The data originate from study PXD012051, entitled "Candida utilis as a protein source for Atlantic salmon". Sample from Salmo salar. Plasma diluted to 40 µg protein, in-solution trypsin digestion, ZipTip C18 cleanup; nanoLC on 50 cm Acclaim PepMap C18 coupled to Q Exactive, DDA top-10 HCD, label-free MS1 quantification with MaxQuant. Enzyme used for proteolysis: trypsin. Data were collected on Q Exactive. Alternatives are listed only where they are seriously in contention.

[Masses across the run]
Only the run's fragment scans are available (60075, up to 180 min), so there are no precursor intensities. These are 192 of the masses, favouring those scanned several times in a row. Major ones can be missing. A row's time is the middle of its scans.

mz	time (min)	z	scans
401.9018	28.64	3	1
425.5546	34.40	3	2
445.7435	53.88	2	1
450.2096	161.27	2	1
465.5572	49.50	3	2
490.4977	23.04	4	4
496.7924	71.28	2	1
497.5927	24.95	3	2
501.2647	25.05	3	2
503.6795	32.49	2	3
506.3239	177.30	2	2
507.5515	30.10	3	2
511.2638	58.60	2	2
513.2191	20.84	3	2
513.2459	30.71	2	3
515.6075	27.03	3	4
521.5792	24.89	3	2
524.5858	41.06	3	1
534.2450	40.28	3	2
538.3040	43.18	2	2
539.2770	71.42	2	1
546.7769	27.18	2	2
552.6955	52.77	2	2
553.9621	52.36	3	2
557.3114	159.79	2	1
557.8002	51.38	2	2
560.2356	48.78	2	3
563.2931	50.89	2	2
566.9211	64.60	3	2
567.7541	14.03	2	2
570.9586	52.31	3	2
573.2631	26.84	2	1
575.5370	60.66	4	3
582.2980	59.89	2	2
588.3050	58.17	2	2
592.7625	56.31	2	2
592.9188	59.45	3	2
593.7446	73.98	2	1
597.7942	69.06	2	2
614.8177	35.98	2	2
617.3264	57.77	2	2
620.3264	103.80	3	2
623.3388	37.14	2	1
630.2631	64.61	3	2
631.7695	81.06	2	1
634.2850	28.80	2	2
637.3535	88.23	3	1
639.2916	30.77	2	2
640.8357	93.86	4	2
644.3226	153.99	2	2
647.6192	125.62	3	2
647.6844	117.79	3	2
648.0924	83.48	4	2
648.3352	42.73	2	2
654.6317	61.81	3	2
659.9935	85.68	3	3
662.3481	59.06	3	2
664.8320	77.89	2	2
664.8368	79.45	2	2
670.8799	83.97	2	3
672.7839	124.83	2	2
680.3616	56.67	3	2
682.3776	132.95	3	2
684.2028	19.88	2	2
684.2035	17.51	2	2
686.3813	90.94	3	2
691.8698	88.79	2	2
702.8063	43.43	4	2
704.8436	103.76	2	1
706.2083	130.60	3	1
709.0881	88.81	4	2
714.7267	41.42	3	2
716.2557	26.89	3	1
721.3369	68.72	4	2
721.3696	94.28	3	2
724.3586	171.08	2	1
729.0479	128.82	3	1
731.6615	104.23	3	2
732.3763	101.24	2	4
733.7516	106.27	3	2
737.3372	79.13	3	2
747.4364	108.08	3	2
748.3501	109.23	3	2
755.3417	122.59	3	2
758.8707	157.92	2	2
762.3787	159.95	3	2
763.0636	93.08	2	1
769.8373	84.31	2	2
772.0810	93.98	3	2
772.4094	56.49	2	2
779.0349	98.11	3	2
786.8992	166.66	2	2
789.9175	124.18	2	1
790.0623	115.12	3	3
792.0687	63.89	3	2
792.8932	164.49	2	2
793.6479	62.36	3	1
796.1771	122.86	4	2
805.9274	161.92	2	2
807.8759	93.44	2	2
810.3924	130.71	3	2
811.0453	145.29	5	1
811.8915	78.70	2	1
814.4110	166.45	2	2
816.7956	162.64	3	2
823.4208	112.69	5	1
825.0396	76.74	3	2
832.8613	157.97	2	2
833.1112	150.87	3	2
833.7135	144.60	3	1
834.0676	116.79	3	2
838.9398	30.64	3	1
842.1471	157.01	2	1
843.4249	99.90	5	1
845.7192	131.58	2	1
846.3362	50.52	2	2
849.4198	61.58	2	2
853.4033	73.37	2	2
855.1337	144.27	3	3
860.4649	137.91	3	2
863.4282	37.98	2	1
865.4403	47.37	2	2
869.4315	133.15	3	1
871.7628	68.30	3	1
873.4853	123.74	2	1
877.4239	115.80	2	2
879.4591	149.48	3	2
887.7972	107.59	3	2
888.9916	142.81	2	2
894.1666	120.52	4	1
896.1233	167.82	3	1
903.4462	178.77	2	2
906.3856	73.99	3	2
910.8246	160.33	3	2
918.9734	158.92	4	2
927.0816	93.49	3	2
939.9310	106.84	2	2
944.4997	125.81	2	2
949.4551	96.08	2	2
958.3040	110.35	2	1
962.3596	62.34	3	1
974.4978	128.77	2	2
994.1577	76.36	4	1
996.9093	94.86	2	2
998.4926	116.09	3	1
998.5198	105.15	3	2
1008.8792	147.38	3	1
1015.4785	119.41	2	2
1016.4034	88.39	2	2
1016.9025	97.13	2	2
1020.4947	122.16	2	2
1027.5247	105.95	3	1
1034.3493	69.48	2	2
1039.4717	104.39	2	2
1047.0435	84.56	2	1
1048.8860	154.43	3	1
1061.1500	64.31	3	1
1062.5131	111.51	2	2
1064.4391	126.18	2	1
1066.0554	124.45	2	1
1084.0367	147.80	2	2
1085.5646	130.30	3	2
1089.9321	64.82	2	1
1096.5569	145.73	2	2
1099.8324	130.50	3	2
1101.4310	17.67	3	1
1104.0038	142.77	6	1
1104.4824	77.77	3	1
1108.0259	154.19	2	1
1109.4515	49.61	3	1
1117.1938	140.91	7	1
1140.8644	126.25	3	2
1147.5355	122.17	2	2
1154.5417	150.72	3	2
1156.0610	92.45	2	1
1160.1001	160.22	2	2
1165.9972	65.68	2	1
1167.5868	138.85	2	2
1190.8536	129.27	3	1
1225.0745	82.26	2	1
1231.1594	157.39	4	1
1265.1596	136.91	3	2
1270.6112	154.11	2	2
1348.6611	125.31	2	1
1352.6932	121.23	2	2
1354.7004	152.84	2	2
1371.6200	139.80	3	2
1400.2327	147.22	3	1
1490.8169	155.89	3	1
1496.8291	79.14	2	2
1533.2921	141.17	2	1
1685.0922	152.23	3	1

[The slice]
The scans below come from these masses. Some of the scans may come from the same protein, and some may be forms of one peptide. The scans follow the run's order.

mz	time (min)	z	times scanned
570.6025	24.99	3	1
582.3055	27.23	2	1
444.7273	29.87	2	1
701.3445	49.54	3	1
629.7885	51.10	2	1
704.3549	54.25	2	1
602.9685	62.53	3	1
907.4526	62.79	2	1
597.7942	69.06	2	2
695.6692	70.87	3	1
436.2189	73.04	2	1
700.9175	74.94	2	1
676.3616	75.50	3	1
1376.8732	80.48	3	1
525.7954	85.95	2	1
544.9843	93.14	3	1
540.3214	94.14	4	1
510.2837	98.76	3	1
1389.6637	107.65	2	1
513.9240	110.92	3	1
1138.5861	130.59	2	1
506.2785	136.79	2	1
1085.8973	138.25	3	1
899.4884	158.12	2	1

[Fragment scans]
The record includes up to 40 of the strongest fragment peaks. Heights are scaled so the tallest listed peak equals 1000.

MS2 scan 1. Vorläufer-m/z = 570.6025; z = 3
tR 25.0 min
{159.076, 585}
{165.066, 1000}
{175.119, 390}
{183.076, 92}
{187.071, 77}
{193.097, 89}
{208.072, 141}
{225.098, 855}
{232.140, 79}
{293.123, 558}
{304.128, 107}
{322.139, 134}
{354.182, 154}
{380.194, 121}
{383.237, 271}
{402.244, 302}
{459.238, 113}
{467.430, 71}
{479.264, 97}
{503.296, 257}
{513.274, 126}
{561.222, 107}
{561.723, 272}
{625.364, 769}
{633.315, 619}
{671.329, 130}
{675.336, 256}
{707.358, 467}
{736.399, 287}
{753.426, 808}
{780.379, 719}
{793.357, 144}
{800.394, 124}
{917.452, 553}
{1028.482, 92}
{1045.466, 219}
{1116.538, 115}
Marked peaks:
y1 +R 175.12
y3 +IN 402.24
y5 +AC(cam) 633.32
y6 +F 780.38
y7 +H 917.45
y9 +AQ 1116.54
y11++ +PQ 671.33
b2 +SH 225.10
b8 793.36
y8-NH3 1028.48
Match: SHSGPQAQHFAC(cam)INR
Confidence in the match: 99%
Other possibilities: -
Protein: Metalloproteinase inhibitor 2 (TIMP2, B5X8G7)

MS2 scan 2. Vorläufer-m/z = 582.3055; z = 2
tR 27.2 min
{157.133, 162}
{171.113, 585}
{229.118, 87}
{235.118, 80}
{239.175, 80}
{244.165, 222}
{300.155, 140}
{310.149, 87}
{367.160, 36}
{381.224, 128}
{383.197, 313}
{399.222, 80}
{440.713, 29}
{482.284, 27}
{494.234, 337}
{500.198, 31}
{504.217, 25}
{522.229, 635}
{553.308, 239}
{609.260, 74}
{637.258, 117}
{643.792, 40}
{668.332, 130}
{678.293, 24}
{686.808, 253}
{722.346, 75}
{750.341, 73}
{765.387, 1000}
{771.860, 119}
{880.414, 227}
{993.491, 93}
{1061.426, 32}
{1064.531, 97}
Marked peaks:
y2 +PK 244.17
y3 +H 381.22
y5 +TA 553.31
y6 +D 668.33
y7 +P 765.39
y7++ 383.20
y8 +D 880.41
y8++ 440.71
y9 +L 993.49
y10 +A 1064.53
b2 +VA 171.11
b4 +LD 399.22
int(LD) 229.12
int(HP) 235.12
int(ALD) 300.16
int(TAH) 310.15
int(PDTAH) 522.23
Match: VALDPDTAHPK
Confidence in the match: 99%
Other possibilities: -
Protein: Leucine-rich repeat-containing protein DDB_G0290503 isoform X1 (LOC106569441, A0ABM3CUI0)

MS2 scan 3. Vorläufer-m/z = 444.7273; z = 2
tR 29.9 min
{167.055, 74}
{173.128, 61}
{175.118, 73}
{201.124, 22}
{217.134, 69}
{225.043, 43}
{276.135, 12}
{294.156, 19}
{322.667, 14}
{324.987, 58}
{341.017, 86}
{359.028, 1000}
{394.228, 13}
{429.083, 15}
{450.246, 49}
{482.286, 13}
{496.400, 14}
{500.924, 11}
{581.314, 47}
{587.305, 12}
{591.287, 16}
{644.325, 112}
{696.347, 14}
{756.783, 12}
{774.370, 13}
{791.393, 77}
Marked peaks:
y1 +R 175.12
y3 +FQ 450.25
y4 +H 587.31
y4++ 294.16
y5 +G 644.33
y5++ 322.67
y6 +F 791.39
y6-NH3 774.37
a2 217.13
Match: PFGHFQR
Confidence in the match: 99%
Other possibilities: -
Protein: CD59 glycoprotein (ly97.3, A0A1S3QTX5)

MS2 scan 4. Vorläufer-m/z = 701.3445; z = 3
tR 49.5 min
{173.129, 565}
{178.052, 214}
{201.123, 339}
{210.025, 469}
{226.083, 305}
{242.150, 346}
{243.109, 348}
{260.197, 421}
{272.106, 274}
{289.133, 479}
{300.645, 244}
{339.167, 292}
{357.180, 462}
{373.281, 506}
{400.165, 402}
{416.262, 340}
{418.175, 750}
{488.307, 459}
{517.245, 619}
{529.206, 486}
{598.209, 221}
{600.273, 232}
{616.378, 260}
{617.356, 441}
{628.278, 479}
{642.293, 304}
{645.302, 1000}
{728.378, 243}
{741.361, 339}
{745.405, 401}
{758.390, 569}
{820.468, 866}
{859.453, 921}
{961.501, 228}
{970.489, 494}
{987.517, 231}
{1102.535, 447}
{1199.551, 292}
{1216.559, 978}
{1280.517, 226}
Marked peaks:
y2 +LK 260.20
y3 +L 373.28
y4 +D 488.31
y5 +E 617.36
y6 +Q 745.41
y7 +N 859.45
y8 +Q 987.52
y9 +D 1102.54
b2 +C(cam)K 289.13
b3 +E 418.18
b4 +V 517.25
b5 +Q 645.30
b6 +L 758.39
y6-NH3 728.38
y8-NH3 970.49
y10-NH3 1199.55
y10-NH3++ 600.27
b2-NH3 272.11
b3-H2O 400.17
b5-NH3 628.28
b6-NH3 741.36
int(QL) 242.15
int(QN) 243.11
Match: C(cam)KEVQLQNDQNQEDLLK
Confidence in the match: 99%
Other possibilities: -
Protein: Leucine-rich repeat-containing protein DDB_G0290503 isoform X1 (LOC106569441, A0ABM3CUI0)

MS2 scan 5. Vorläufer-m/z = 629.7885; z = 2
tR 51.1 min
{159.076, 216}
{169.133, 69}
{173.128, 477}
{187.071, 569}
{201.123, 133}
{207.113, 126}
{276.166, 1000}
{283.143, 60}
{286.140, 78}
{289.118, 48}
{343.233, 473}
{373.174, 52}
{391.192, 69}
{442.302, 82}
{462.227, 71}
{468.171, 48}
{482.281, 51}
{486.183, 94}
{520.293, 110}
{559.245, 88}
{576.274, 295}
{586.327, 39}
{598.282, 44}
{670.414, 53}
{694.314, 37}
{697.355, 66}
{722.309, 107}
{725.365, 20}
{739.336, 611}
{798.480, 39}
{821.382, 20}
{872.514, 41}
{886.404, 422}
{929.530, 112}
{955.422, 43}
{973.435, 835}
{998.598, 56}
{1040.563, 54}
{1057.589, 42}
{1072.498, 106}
Marked peaks:
y2 +TR 276.17
y3 +D 391.19
y4 +A 462.23
y5 +N 576.27
y6 +Y 739.34
y7 +F 886.40
y8 +S 973.44
y9 +V 1072.50
b2 +GE 187.07
b3 +V 286.14
b4 +S 373.17
y5-NH3 559.25
y6-NH3 722.31
y8-H2O 955.42
a2 159.08
Match: GEVSFYNADTR
Confidence in the match: 99%
Other possibilities: -
Protein: Leucine-rich repeat-containing protein DDB_G0290503 isoform X1 (LOC106569441, A0ABM3CUI0)
Probable second peptide in the scan: TVQGTTDIVPVK, charge 2, m/z 629.36; its peaks: b2 201.12, y3 343.23, y4 442.30, y6 670.41, y9 929.53, y10 1057.59

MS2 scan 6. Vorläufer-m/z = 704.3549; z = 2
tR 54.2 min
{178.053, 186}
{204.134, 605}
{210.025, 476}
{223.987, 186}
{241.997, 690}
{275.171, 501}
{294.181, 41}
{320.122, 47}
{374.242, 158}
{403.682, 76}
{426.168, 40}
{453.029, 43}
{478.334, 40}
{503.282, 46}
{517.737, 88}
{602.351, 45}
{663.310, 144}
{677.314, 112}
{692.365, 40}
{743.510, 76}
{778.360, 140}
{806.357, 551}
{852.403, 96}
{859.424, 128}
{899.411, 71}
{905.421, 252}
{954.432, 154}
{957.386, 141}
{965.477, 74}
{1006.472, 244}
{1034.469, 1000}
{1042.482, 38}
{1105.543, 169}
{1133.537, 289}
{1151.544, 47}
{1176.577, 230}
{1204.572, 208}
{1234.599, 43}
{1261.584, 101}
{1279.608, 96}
Marked peaks:
y2 +GK 204.13
y3 +A 275.17
y4 +V 374.24
y5 +E 503.28
y6 +V 602.35
b5 677.31
b6 +E 806.36
b6++ 403.68
b7 +V 905.42
b8 +E 1034.47
b8++ 517.74
b9 +V 1133.54
b10 +A 1204.57
b11 +G 1261.58
y10-H2O 1176.58
a6 778.36
a8 1006.47
a9 1105.54
Match: GRNYWEVEVAGK
Confidence in the match: 99%
Other possibilities: -
Protein: Leucine-rich repeat-containing protein DDB_G0290503 isoform X1 (LOC106569441, A0ABM3CUI0)

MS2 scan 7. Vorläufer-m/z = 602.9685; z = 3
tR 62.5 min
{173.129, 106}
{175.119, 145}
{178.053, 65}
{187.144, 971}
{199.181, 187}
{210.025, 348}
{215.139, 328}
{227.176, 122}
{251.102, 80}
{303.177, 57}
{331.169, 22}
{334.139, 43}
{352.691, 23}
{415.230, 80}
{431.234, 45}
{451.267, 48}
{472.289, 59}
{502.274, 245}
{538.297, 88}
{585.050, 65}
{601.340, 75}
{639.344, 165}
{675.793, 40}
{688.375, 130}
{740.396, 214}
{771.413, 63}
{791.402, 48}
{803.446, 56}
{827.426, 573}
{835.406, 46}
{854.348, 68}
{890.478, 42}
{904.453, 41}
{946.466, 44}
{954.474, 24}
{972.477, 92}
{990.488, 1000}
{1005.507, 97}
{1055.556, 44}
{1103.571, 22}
Marked peaks:
y1 +R 175.12
y2 +Q 303.18
y3 +Q 431.23
y4 +A 502.27
y5 +V 601.34
y6 +S 688.38
y7 +M(ox) 835.41
b2 +II 227.18
b9 972.48
y7-CH4SO 771.41
b9-H2O 954.47
a2 199.18
Match: IILSADETEM(ox)SVAQQR
Confidence in the match: 99%
Other possibilities: -
Protein: Leucine-rich repeat-containing protein DDB_G0290503 isoform X1 (LOC106569441, A0ABM3CUI0)

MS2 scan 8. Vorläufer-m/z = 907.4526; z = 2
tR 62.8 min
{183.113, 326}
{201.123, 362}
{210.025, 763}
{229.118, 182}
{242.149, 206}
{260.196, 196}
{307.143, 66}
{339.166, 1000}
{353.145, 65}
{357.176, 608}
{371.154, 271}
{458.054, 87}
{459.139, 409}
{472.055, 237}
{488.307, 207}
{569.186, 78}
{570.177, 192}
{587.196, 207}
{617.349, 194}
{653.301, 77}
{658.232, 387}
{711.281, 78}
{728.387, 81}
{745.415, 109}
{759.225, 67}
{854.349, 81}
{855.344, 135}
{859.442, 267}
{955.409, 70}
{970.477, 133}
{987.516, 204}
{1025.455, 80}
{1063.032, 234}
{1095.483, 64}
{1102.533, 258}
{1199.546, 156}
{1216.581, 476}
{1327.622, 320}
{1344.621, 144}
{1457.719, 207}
Against scan 4, the neutral mass is about 288.12 Da lighter. Shared peaks include scan 4's y2, y4, y5, y6, y7, y8 and y9. Shifted by that mass: scan 4's b4 to 229.12 (b2 here), b5 to 357.18 (b3 here).
Marked peaks:
y2 +LK 260.20
y4 +DL 488.31
y5 +E 617.35
y6 +Q 745.42
y7 +N 859.44
y8 +Q 987.52
y9 +D 1102.53
y10 +N 1216.58
y12 +LQ 1457.72
b2 +EV 229.12
b3 +Q 357.18
y6-NH3 728.39
y8-NH3 970.48
y10-NH3 1199.55
b3-H2O 339.17
a2 201.12
int(QL) 242.15
Match: EVQLQNDQNQEDLLK
Confidence in the match: 99%
Other possibilities: -
Protein: Leucine-rich repeat-containing protein DDB_G0290503 isoform X1 (LOC106569441, A0ABM3CUI0)

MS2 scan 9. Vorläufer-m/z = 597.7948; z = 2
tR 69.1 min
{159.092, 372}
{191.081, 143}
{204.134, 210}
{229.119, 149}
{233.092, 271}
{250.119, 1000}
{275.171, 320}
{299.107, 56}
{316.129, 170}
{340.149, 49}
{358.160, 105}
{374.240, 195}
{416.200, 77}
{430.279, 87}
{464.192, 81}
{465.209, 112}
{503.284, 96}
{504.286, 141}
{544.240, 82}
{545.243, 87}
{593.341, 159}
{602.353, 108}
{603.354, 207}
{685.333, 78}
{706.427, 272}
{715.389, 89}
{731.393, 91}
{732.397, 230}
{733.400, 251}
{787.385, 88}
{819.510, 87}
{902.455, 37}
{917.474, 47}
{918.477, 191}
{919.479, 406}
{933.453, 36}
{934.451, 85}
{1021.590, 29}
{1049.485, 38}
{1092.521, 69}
Against scan 6, the neutral mass is about 213.12 Da lighter. Recurring here: that scan's y2, y3, y4, y5 and y6. Moved by the same mass: scan 6's b5 to 464.19 (b3 here).
Marked peaks:
y2 +GK 204.13
y3 +A 275.17
y4 +V 374.24
y5 +E 503.28
y6 +V 602.35
y7 +E 731.39
y8 +W 917.47
b3 +NYW 464.19
a2 250.12
int(EVE-H2O) 340.15
int(EVE) 358.16
int(WEVE) 544.24
immonium W 159.09
Match: NYWEVEVAGK
Confidence in the match: 99%
Other possibilities: -
Protein: Leucine-rich repeat-containing protein DDB_G0290503 isoform X1 (LOC106569441, A0ABM3CUI0)

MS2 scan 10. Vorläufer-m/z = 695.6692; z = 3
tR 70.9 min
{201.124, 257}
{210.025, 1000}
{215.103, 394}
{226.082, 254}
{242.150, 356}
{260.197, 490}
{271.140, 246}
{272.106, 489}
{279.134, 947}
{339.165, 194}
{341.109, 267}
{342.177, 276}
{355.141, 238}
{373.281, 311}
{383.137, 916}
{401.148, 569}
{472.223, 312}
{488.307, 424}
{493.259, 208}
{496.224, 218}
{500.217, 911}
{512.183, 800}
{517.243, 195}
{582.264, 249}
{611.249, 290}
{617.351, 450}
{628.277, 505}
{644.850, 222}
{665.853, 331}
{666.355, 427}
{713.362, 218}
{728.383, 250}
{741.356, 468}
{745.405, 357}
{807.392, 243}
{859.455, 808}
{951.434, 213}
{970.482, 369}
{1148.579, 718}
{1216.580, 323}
Relative to scan 4, the neutral mass is about 17.03 Da lighter. Shared peaks include that scan's y2, y3, y4, y5, y6 and y7. Moved by the same mass: that scan's b2 to 272.11, b3 to 401.15, b4 to 500.22, b5 to 628.28, b6 to 741.36.
Marked peaks:
y2 +LK 260.20
y3 +L 373.28
y4 +D 488.31
y5 +E 617.35
y6 +Q 745.41
y7 +N 859.46
y10 +NDQ 1216.58
b2 +C(pyrocam)K 272.11
b3 +E 401.15
b4 +V 500.22
b5 +Q 628.28
b6 +L 741.36
y6-NH3 728.38
y8-NH3 970.48
b3-H2O 383.14
b5-NH3 611.25
a4 472.22
a6 713.36
int(QL) 242.15
Match: C(pyrocam)KEVQLQNDQNQEDLLK
Confidence in the match: 75%
Other possibilities: anything else 25%
Protein: Leucine-rich repeat-containing protein DDB_G0290503 isoform X1 (LOC106569441, A0ABM3CUI0), if the peptide is right

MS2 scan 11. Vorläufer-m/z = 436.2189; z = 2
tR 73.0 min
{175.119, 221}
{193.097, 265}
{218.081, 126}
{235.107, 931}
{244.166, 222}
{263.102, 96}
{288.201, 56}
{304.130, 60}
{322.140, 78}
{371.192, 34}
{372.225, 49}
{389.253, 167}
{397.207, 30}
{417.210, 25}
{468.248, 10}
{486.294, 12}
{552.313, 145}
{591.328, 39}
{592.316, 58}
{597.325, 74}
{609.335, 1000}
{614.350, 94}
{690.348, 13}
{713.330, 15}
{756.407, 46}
Marked peaks:
y1 +R 175.12
y2 +L 288.20
y5 +YTG 609.34
y6 +F 756.41
b2 +DF 263.10
y5-H2O 591.33
a2 235.11
int(YTG-H2O) 304.13
int(YTG) 322.14
Match: DFYTGLR
Confidence in the match: 90%
Other possibilities: -
Protein: Active breakpoint cluster region-related protein (LOC106577639, A0A1S3N7L4)

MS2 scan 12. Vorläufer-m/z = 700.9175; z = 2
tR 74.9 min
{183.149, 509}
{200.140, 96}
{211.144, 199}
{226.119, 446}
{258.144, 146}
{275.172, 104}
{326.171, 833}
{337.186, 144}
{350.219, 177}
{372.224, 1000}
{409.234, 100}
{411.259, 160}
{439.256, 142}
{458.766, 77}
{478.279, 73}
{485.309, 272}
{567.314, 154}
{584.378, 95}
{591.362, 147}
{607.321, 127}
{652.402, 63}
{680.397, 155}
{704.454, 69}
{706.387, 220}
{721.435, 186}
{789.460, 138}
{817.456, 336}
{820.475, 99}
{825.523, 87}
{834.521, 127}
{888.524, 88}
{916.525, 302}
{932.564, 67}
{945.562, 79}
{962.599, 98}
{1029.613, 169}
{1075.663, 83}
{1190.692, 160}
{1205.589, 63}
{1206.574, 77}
Marked peaks:
y2 +QK 275.17
y3 +P 372.22
y4 +L 485.31
y5 +V 584.38
y6 +H 721.44
y7 +L 834.52
y9 +IQ 1075.66
y10 +D 1190.69
b2 +PL 211.14
b3 +D 326.17
b4 +I 439.26
b5 +Q 567.31
b6 +L 680.40
b7 +H 817.46
b7++ 409.23
b8 +V 916.53
b8++ 458.77
b9 +L 1029.61
y2-NH3 258.14
a2 183.15
a4 411.26
a6 652.40
a7 789.46
int(PQ) 226.12
int(LHV) 350.22
int(QLHV) 478.28
Match: PLDIQLHVLPQK
Confidence in the match: 99%
Other possibilities: -
Protein: Leucine-rich repeat-containing protein DDB_G0290503 isoform X1 (LOC106569441, A0ABM3CUI0)

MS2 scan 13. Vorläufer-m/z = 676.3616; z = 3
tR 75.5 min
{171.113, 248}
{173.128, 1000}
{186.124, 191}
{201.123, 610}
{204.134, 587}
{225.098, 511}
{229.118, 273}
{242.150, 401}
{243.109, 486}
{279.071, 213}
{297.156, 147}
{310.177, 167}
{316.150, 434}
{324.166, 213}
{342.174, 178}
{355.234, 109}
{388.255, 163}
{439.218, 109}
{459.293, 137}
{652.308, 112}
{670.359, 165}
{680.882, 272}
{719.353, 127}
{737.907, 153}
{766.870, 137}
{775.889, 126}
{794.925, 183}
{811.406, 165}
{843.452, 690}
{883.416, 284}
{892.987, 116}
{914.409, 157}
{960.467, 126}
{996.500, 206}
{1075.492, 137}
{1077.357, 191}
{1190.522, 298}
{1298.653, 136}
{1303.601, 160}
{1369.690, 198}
Marked peaks:
y2 +GK 204.13
y4 +AL 388.26
y5 +A 459.29
y13++ 680.88
y14++ +N 737.91
y15++ +N 794.93
y16++ +P 843.45
y17++ +V 892.99
b2 +QN 243.11
b3 +V 342.17
y2-H2O 186.12
b2-H2O 225.10
b3-H2O 324.17
b9-NH3 960.47
b13-H2O++ 719.35
b14-H2O++ 775.89
b15-H2O++ 811.41
prec-H2O+++ 670.36
int(LS-CO) 173.13
int(LS) 201.12
int(DL) 229.12
int(DLS) 316.15
Match: QNVPNNPGRYDLSLAALGK
Confidence in the match: 90%
Other possibilities: -
Protein: Leucine-rich repeat-containing protein DDB_G0290503 isoform X1 (LOC106569441, A0ABM3CUI0)
Probable second peptide in the scan: AVAILSTSFDQAK, charge 2, m/z 675.87; its peaks: b2 171.11, b3 242.15, b4 355.23, y8 883.42, y9 996.50

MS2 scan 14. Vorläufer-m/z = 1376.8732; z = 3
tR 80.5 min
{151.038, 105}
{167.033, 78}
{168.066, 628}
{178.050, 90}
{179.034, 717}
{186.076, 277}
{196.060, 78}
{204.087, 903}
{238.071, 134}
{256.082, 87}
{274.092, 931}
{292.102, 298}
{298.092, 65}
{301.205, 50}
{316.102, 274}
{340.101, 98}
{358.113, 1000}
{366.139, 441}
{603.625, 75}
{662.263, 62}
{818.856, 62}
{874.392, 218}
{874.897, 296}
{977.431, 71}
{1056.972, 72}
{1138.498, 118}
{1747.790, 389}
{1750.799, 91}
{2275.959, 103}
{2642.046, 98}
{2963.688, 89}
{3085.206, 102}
Marked peaks: nothing assigned
Match: none found

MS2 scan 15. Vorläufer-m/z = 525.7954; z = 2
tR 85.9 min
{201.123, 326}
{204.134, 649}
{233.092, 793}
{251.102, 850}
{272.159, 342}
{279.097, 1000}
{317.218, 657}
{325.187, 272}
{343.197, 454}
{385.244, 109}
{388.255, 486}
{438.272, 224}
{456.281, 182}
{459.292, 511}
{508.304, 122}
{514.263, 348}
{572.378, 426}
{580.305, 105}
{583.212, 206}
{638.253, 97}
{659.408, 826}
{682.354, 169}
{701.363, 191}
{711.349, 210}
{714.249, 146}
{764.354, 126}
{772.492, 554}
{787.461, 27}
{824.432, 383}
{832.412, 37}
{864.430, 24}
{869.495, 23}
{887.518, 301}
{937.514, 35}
Compared with scan 13, this peptide measures about 976.49 Da lighter. The peaks in common include scan 13's y2, y4 and y5.
Marked peaks:
y2 +GK 204.13
y3 +L 317.22
y4 +A 388.26
y5 +A 459.29
y6 +L 572.38
y7 +S 659.41
y8 +L 772.49
y9 +D 887.52
b2 +YD 279.10
a2 251.10
int(LS) 201.12
int(SLA) 272.16
int(SLAA) 343.20
int(LSLA) 385.24
Match: YDLSLAALGK
Confidence in the match: 99%
Other possibilities: -
Protein: Leucine-rich repeat-containing protein DDB_G0290503 isoform X1 (LOC106569441, A0ABM3CUI0)

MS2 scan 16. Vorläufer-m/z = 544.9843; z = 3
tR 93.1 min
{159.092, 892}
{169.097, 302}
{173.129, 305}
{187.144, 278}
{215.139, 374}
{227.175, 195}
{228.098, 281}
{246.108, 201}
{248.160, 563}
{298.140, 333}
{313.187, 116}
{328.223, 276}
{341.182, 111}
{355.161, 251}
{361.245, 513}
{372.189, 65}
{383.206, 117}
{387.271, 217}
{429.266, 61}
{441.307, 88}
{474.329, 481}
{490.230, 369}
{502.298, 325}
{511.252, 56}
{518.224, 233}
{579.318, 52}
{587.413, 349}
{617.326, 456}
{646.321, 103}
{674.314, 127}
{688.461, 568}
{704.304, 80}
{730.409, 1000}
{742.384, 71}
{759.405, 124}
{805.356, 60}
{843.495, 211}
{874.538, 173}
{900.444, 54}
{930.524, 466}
Marked peaks:
y2 +TK 248.16
y3 +L 361.25
y4 +I 474.33
y5 +I 587.41
y6 +T 688.46
y7 +W 874.54
b7 759.41
b6-NH3 579.32
b7-NH3 742.38
int(PAE) 298.14
int(TII) 328.22
int(PAEG) 355.16
int(TIIL) 441.31
int(PAEGY) 518.22
int(PAEGYW) 704.30
immonium W 159.09
Match: LKPAEGYWTIILTK
Confidence in the match: 90%
Other possibilities: -
Protein: Leucine-rich repeat-containing protein DDB_G0290503 isoform X1 (LOC106569441, A0ABM3CUI0)
Probable second peptide in the scan: SASILDDVLR, charge 2, m/z 544.80; its peaks: b3 246.11, y3 387.27, y4 502.30, y5 617.33, y6 730.41, y7 843.50, y8 930.52

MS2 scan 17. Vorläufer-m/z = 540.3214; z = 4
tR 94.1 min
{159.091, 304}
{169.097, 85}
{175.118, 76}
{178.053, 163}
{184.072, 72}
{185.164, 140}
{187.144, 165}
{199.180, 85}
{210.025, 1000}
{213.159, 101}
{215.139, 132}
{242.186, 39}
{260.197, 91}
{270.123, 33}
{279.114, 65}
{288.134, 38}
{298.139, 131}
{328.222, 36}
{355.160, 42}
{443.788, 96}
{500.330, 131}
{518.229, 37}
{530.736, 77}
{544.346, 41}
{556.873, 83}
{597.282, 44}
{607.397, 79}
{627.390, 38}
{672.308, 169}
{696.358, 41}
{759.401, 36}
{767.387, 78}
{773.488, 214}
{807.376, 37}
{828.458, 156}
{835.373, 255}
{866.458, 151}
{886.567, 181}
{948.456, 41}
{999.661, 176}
Against scan 16, this peptide measures about 525.33 Da heavier. The peaks in common include scan 16's b7. Shifted by that mass: scan 16's y2 to 773.49 (y7 here), y3 to 886.57 (y8 here), y4 to 999.66 (y9 here).
Marked peaks:
y2 +LK 260.20
y5 +QGV 544.35
y7 +TK 773.49
y8 +L 886.57
y8++ 443.79
y9 +I 999.66
y9++ 500.33
y10++ +I 556.87
y11++ +T 607.40
b2 +LK 242.19
b7 759.40
int(PAE) 298.14
int(TII) 328.22
int(PAEG) 355.16
immonium W 159.09
Match: LKPAEGYWTIILTKQGVLK
Confidence in the match: 99%
Other possibilities: -
Protein: Leucine-rich repeat-containing protein DDB_G0290503 isoform X1 (LOC106569441, A0ABM3CUI0)

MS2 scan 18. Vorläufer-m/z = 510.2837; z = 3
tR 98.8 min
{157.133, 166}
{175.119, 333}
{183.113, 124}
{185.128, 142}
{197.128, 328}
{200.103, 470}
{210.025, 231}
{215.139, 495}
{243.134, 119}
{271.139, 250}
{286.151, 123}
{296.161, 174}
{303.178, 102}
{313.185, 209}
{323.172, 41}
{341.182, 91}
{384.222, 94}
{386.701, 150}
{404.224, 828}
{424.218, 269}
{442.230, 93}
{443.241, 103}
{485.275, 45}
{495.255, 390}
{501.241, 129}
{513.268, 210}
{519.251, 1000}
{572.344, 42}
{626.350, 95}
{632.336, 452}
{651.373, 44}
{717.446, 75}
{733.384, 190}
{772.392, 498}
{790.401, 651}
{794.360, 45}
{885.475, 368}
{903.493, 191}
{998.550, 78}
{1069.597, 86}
Marked peaks:
y1 +R 175.12
y2 +Q 303.18
y3 +T 404.22
y4 +D 519.25
y5 +L 632.34
y6 +T 733.38
y7 +G 790.40
y8 +L 903.49
b2 +EI 243.13
b4 +AQ 442.23
b5 +A 513.27
b6 +L 626.35
y2-NH3 286.15
y4-H2O 501.24
y7-H2O 772.39
y7-H2O++ 386.70
y8-H2O 885.48
y8-H2O++ 443.24
y10-H2O 1069.60
b3-H2O 296.16
b4-H2O 424.22
b5-H2O 495.26
a2 215.14
a5 485.28
int(IA-CO) 157.13
int(IA) 185.13
int(AQ) 200.10
int(AQA) 271.14
int(IAQ) 313.19
int(IAQA) 384.22
Match: EIAQALLGTLDTQR
Confidence in the match: 99%
Other possibilities: -
Protein: N-acetylmuramoyl-L-alanine amidase (LOC106564993, A0A1S3L7S4)

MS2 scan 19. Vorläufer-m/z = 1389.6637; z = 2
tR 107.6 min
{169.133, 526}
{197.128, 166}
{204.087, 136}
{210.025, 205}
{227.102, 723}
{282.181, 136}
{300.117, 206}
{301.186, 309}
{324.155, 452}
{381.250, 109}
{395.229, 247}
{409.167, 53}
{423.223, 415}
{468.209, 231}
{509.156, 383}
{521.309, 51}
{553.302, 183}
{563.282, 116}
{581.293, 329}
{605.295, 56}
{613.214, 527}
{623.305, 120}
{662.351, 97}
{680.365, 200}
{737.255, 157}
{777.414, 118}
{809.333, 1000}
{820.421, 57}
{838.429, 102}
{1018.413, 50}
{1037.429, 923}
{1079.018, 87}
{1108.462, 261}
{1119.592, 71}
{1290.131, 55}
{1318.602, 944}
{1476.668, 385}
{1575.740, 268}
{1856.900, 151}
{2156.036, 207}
Marked peaks:
y7 820.42
y16 1856.90
b7 809.33
b9 +LN(deam) 1037.43
Match: NLGNSC(cam)YLN(deam)SVM(ox)QVLFTVPDFQSK
Confidence in the match: 25%
Other possibilities: anything else 75%
Protein: Ubiquitin carboxyl-terminal hydrolase (LOC106583425, A0A1S3P624), if the peptide is right

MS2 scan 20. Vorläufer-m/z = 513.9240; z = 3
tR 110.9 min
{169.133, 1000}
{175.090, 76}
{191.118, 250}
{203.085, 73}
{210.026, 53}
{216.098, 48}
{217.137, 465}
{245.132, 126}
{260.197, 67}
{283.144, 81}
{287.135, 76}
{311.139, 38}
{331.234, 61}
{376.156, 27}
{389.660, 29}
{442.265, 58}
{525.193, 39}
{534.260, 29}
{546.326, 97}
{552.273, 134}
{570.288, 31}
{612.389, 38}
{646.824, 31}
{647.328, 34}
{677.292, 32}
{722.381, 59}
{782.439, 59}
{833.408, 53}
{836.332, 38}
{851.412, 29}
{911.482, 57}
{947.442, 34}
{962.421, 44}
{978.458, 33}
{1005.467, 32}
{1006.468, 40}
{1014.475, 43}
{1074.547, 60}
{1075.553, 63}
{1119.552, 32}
Marked peaks:
y5 647.33
y7 +EG 833.41
y8 +N 947.44
y10++ +GV 552.27
b10 978.46
Match: SFLSGVNEGSPC(cam)KR at M+2
Confidence in the match: 65%
Other possibilities: anything else 35%
Protein: Active breakpoint cluster region-related protein (LOC106577639, A0A1S3N7L4), if the peptide is right

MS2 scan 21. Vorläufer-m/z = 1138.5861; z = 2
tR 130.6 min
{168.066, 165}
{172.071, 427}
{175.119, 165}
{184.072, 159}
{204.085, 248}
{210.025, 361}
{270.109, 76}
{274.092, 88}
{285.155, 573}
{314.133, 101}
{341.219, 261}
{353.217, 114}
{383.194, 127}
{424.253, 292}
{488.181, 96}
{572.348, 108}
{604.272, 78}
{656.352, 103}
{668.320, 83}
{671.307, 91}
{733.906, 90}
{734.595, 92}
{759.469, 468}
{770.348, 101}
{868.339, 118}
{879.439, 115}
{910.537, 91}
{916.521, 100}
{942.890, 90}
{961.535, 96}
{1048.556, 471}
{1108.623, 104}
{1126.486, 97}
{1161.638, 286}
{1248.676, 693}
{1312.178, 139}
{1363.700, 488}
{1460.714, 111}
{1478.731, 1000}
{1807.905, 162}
Marked peaks: nothing assigned
Match: unidentified

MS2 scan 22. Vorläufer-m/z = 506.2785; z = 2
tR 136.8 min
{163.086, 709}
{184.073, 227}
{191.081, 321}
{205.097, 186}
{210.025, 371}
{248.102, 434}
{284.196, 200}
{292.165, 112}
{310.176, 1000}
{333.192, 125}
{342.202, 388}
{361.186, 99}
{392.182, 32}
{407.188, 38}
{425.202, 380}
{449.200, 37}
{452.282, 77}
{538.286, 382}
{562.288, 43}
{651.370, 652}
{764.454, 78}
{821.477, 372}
Marked peaks:
y2 +YK 310.18
y3 +D 425.20
y4 +L 538.29
y5 +L 651.37
y6 +I 764.45
y7 +G 821.48
b1 +(carb)-F 191.08
b2 +G 248.10
b3 +I 361.19
y2-H2O 292.17
y3-H2O 407.19
a1 163.09
a3 333.19
int(GIL) 284.20
int(LLD) 342.20
int(LDY) 392.18
Match: (carb)-FGILLDYK
Confidence in the match: 90%
Other possibilities: -
Protein: Leucine-rich repeat-containing protein DDB_G0290503 isoform X1 (LOC106569441, A0ABM3CUI0)

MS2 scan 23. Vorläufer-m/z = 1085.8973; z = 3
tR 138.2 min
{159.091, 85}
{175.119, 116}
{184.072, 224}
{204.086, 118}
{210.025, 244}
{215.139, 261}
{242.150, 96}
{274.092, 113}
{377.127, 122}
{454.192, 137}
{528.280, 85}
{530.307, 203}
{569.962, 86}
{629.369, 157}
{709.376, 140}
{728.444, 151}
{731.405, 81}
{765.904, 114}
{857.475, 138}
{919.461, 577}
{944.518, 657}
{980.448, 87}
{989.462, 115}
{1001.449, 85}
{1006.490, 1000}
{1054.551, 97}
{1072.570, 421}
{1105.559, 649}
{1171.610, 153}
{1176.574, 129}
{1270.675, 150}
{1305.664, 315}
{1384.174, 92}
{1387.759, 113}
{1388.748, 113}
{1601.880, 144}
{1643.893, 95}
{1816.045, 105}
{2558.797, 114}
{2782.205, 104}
Marked peaks:
y1 +R 175.12
y8 919.46
y9 +S 1006.49
y10 +V 1105.56
y12 +SL 1305.66
b10 1171.61
b11 +V 1270.68
b12++ +F 709.38
b14 +LI 1643.89
y9-NH3 989.46
Match: LRPLSYPQTDVFLIC(cam)FSLVSPASFENVR
Confidence in the match: 90%
Other possibilities: -
Protein: Ras-related C3 botulinum toxin substrate 3 isoform X1 (LOC106610298, A0ABM3FAM6)

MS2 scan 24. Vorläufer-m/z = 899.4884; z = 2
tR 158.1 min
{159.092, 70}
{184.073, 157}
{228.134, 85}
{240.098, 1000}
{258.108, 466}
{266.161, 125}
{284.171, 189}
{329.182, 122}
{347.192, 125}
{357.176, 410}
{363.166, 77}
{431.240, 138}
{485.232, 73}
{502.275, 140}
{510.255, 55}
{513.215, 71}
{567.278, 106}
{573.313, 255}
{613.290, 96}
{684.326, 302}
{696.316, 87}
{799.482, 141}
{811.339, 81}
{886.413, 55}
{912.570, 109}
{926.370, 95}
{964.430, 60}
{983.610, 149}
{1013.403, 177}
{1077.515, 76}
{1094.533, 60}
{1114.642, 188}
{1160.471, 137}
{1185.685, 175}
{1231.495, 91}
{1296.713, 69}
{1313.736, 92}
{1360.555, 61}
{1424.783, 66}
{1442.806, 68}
Marked peaks:
y2 +HK 284.17
y3 +F 431.24
y4 +A 502.28
y5 +A 573.31
y7 +LI 799.48
y8 +L 912.57
y9 +A 983.61
y10 +M 1114.64
y11 +A 1185.69
y12 +Q 1313.74
b2 +(ac)-SQ 258.11
b3 +V 357.18
b4 +Q 485.23
b5 +Q 613.29
b6 +A 684.33
b8 +MA 886.41
b12 1296.71
y2-H2O 266.16
y13-NH3 1424.78
b2-H2O 240.10
a3 329.18
int(QV) 228.13
Match: (ac)-SQVQQAMALLIAAFHK
Confidence in the match: 99%
Other possibilities: -
Protein: Protein S100 (S10I, B5XFM7)

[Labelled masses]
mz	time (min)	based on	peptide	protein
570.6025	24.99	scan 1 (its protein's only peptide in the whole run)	SHSGPQAQHFAC(cam)INR	TIMP2 (rests on one peptide)
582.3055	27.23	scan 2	VALDPDTAHPK	Leucine-rich repeat-containing protein DDB_G0290503 isoform X1 (A0ABM3CUI0)
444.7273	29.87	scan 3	PFGHFQR	ly97.3
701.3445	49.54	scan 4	C(cam)KEVQLQNDQNQEDLLK	Leucine-rich repeat-containing protein DDB_G0290503 isoform X1 (A0ABM3CUI0)
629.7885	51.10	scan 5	GEVSFYNADTR	Leucine-rich repeat-containing protein DDB_G0290503 isoform X1 (A0ABM3CUI0)
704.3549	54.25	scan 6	GRNYWEVEVAGK	Leucine-rich repeat-containing protein DDB_G0290503 isoform X1 (A0ABM3CUI0)
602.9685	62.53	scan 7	IILSADETEM(ox)SVAQQR	Leucine-rich repeat-containing protein DDB_G0290503 isoform X1 (A0ABM3CUI0)
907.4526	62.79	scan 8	EVQLQNDQNQEDLLK	Leucine-rich repeat-containing protein DDB_G0290503 isoform X1 (A0ABM3CUI0)
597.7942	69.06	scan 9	NYWEVEVAGK	Leucine-rich repeat-containing protein DDB_G0290503 isoform X1 (A0ABM3CUI0)
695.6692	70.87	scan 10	C(pyrocam)KEVQLQNDQNQEDLLK (uncertain)	Leucine-rich repeat-containing protein DDB_G0290503 isoform X1 (A0ABM3CUI0), if the peptide is right
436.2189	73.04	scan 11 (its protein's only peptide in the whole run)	DFYTGLR	Active breakpoint cluster region-related protein (A0A1S3N7L4) (rests on one peptide)
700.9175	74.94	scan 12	PLDIQLHVLPQK	Leucine-rich repeat-containing protein DDB_G0290503 isoform X1 (A0ABM3CUI0)
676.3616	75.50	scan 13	QNVPNNPGRYDLSLAALGK	Leucine-rich repeat-containing protein DDB_G0290503 isoform X1 (A0ABM3CUI0)
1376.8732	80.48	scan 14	unknown	-
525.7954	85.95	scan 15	YDLSLAALGK	Leucine-rich repeat-containing protein DDB_G0290503 isoform X1 (A0ABM3CUI0)
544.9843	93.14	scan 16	LKPAEGYWTIILTK	Leucine-rich repeat-containing protein DDB_G0290503 isoform X1 (A0ABM3CUI0)
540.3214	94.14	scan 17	LKPAEGYWTIILTKQGVLK	Leucine-rich repeat-containing protein DDB_G0290503 isoform X1 (A0ABM3CUI0)
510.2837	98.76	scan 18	EIAQALLGTLDTQR	N-acetylmuramoyl-L-alanine amidase (A0A1S3L7S4)
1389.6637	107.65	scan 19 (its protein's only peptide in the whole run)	NLGNSC(cam)YLN(deam)SVM(ox)QVLFTVPDFQSK (only a guess)	Ubiquitin carboxyl-terminal hydrolase (A0A1S3P624), if the peptide is right (rests on one peptide)
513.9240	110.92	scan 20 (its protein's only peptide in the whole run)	SFLSGVNEGSPC(cam)KR at M+2 (uncertain)	Active breakpoint cluster region-related protein (A0A1S3N7L4), if the peptide is right (rests on one peptide)
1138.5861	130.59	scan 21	unknown	-
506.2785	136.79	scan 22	(carb)-FGILLDYK	Leucine-rich repeat-containing protein DDB_G0290503 isoform X1 (A0ABM3CUI0)
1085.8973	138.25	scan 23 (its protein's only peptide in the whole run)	LRPLSYPQTDVFLIC(cam)FSLVSPASFENVR	Ras-related C3 botulinum toxin substrate 3 isoform X1 (A0ABM3FAM6) (rests on one peptide)
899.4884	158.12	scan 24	(ac)-SQVQQAMALLIAAFHK	S10I

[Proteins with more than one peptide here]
- Scans 2, 4, 5, 6, 7, 8, 9, 12, 13, 15, 16, 17 and 22: 13 peptides of Leucine-rich repeat-containing protein DDB_G0290503 isoform X1 (LOC106569441, A0ABM3CUI0). These scans cover residues 2062-2078, 2141-2186, 2192-2203, 2223-2241, 2247-2266 and 2268-2278 of its 2322 residues. Scan 10 may belong here too.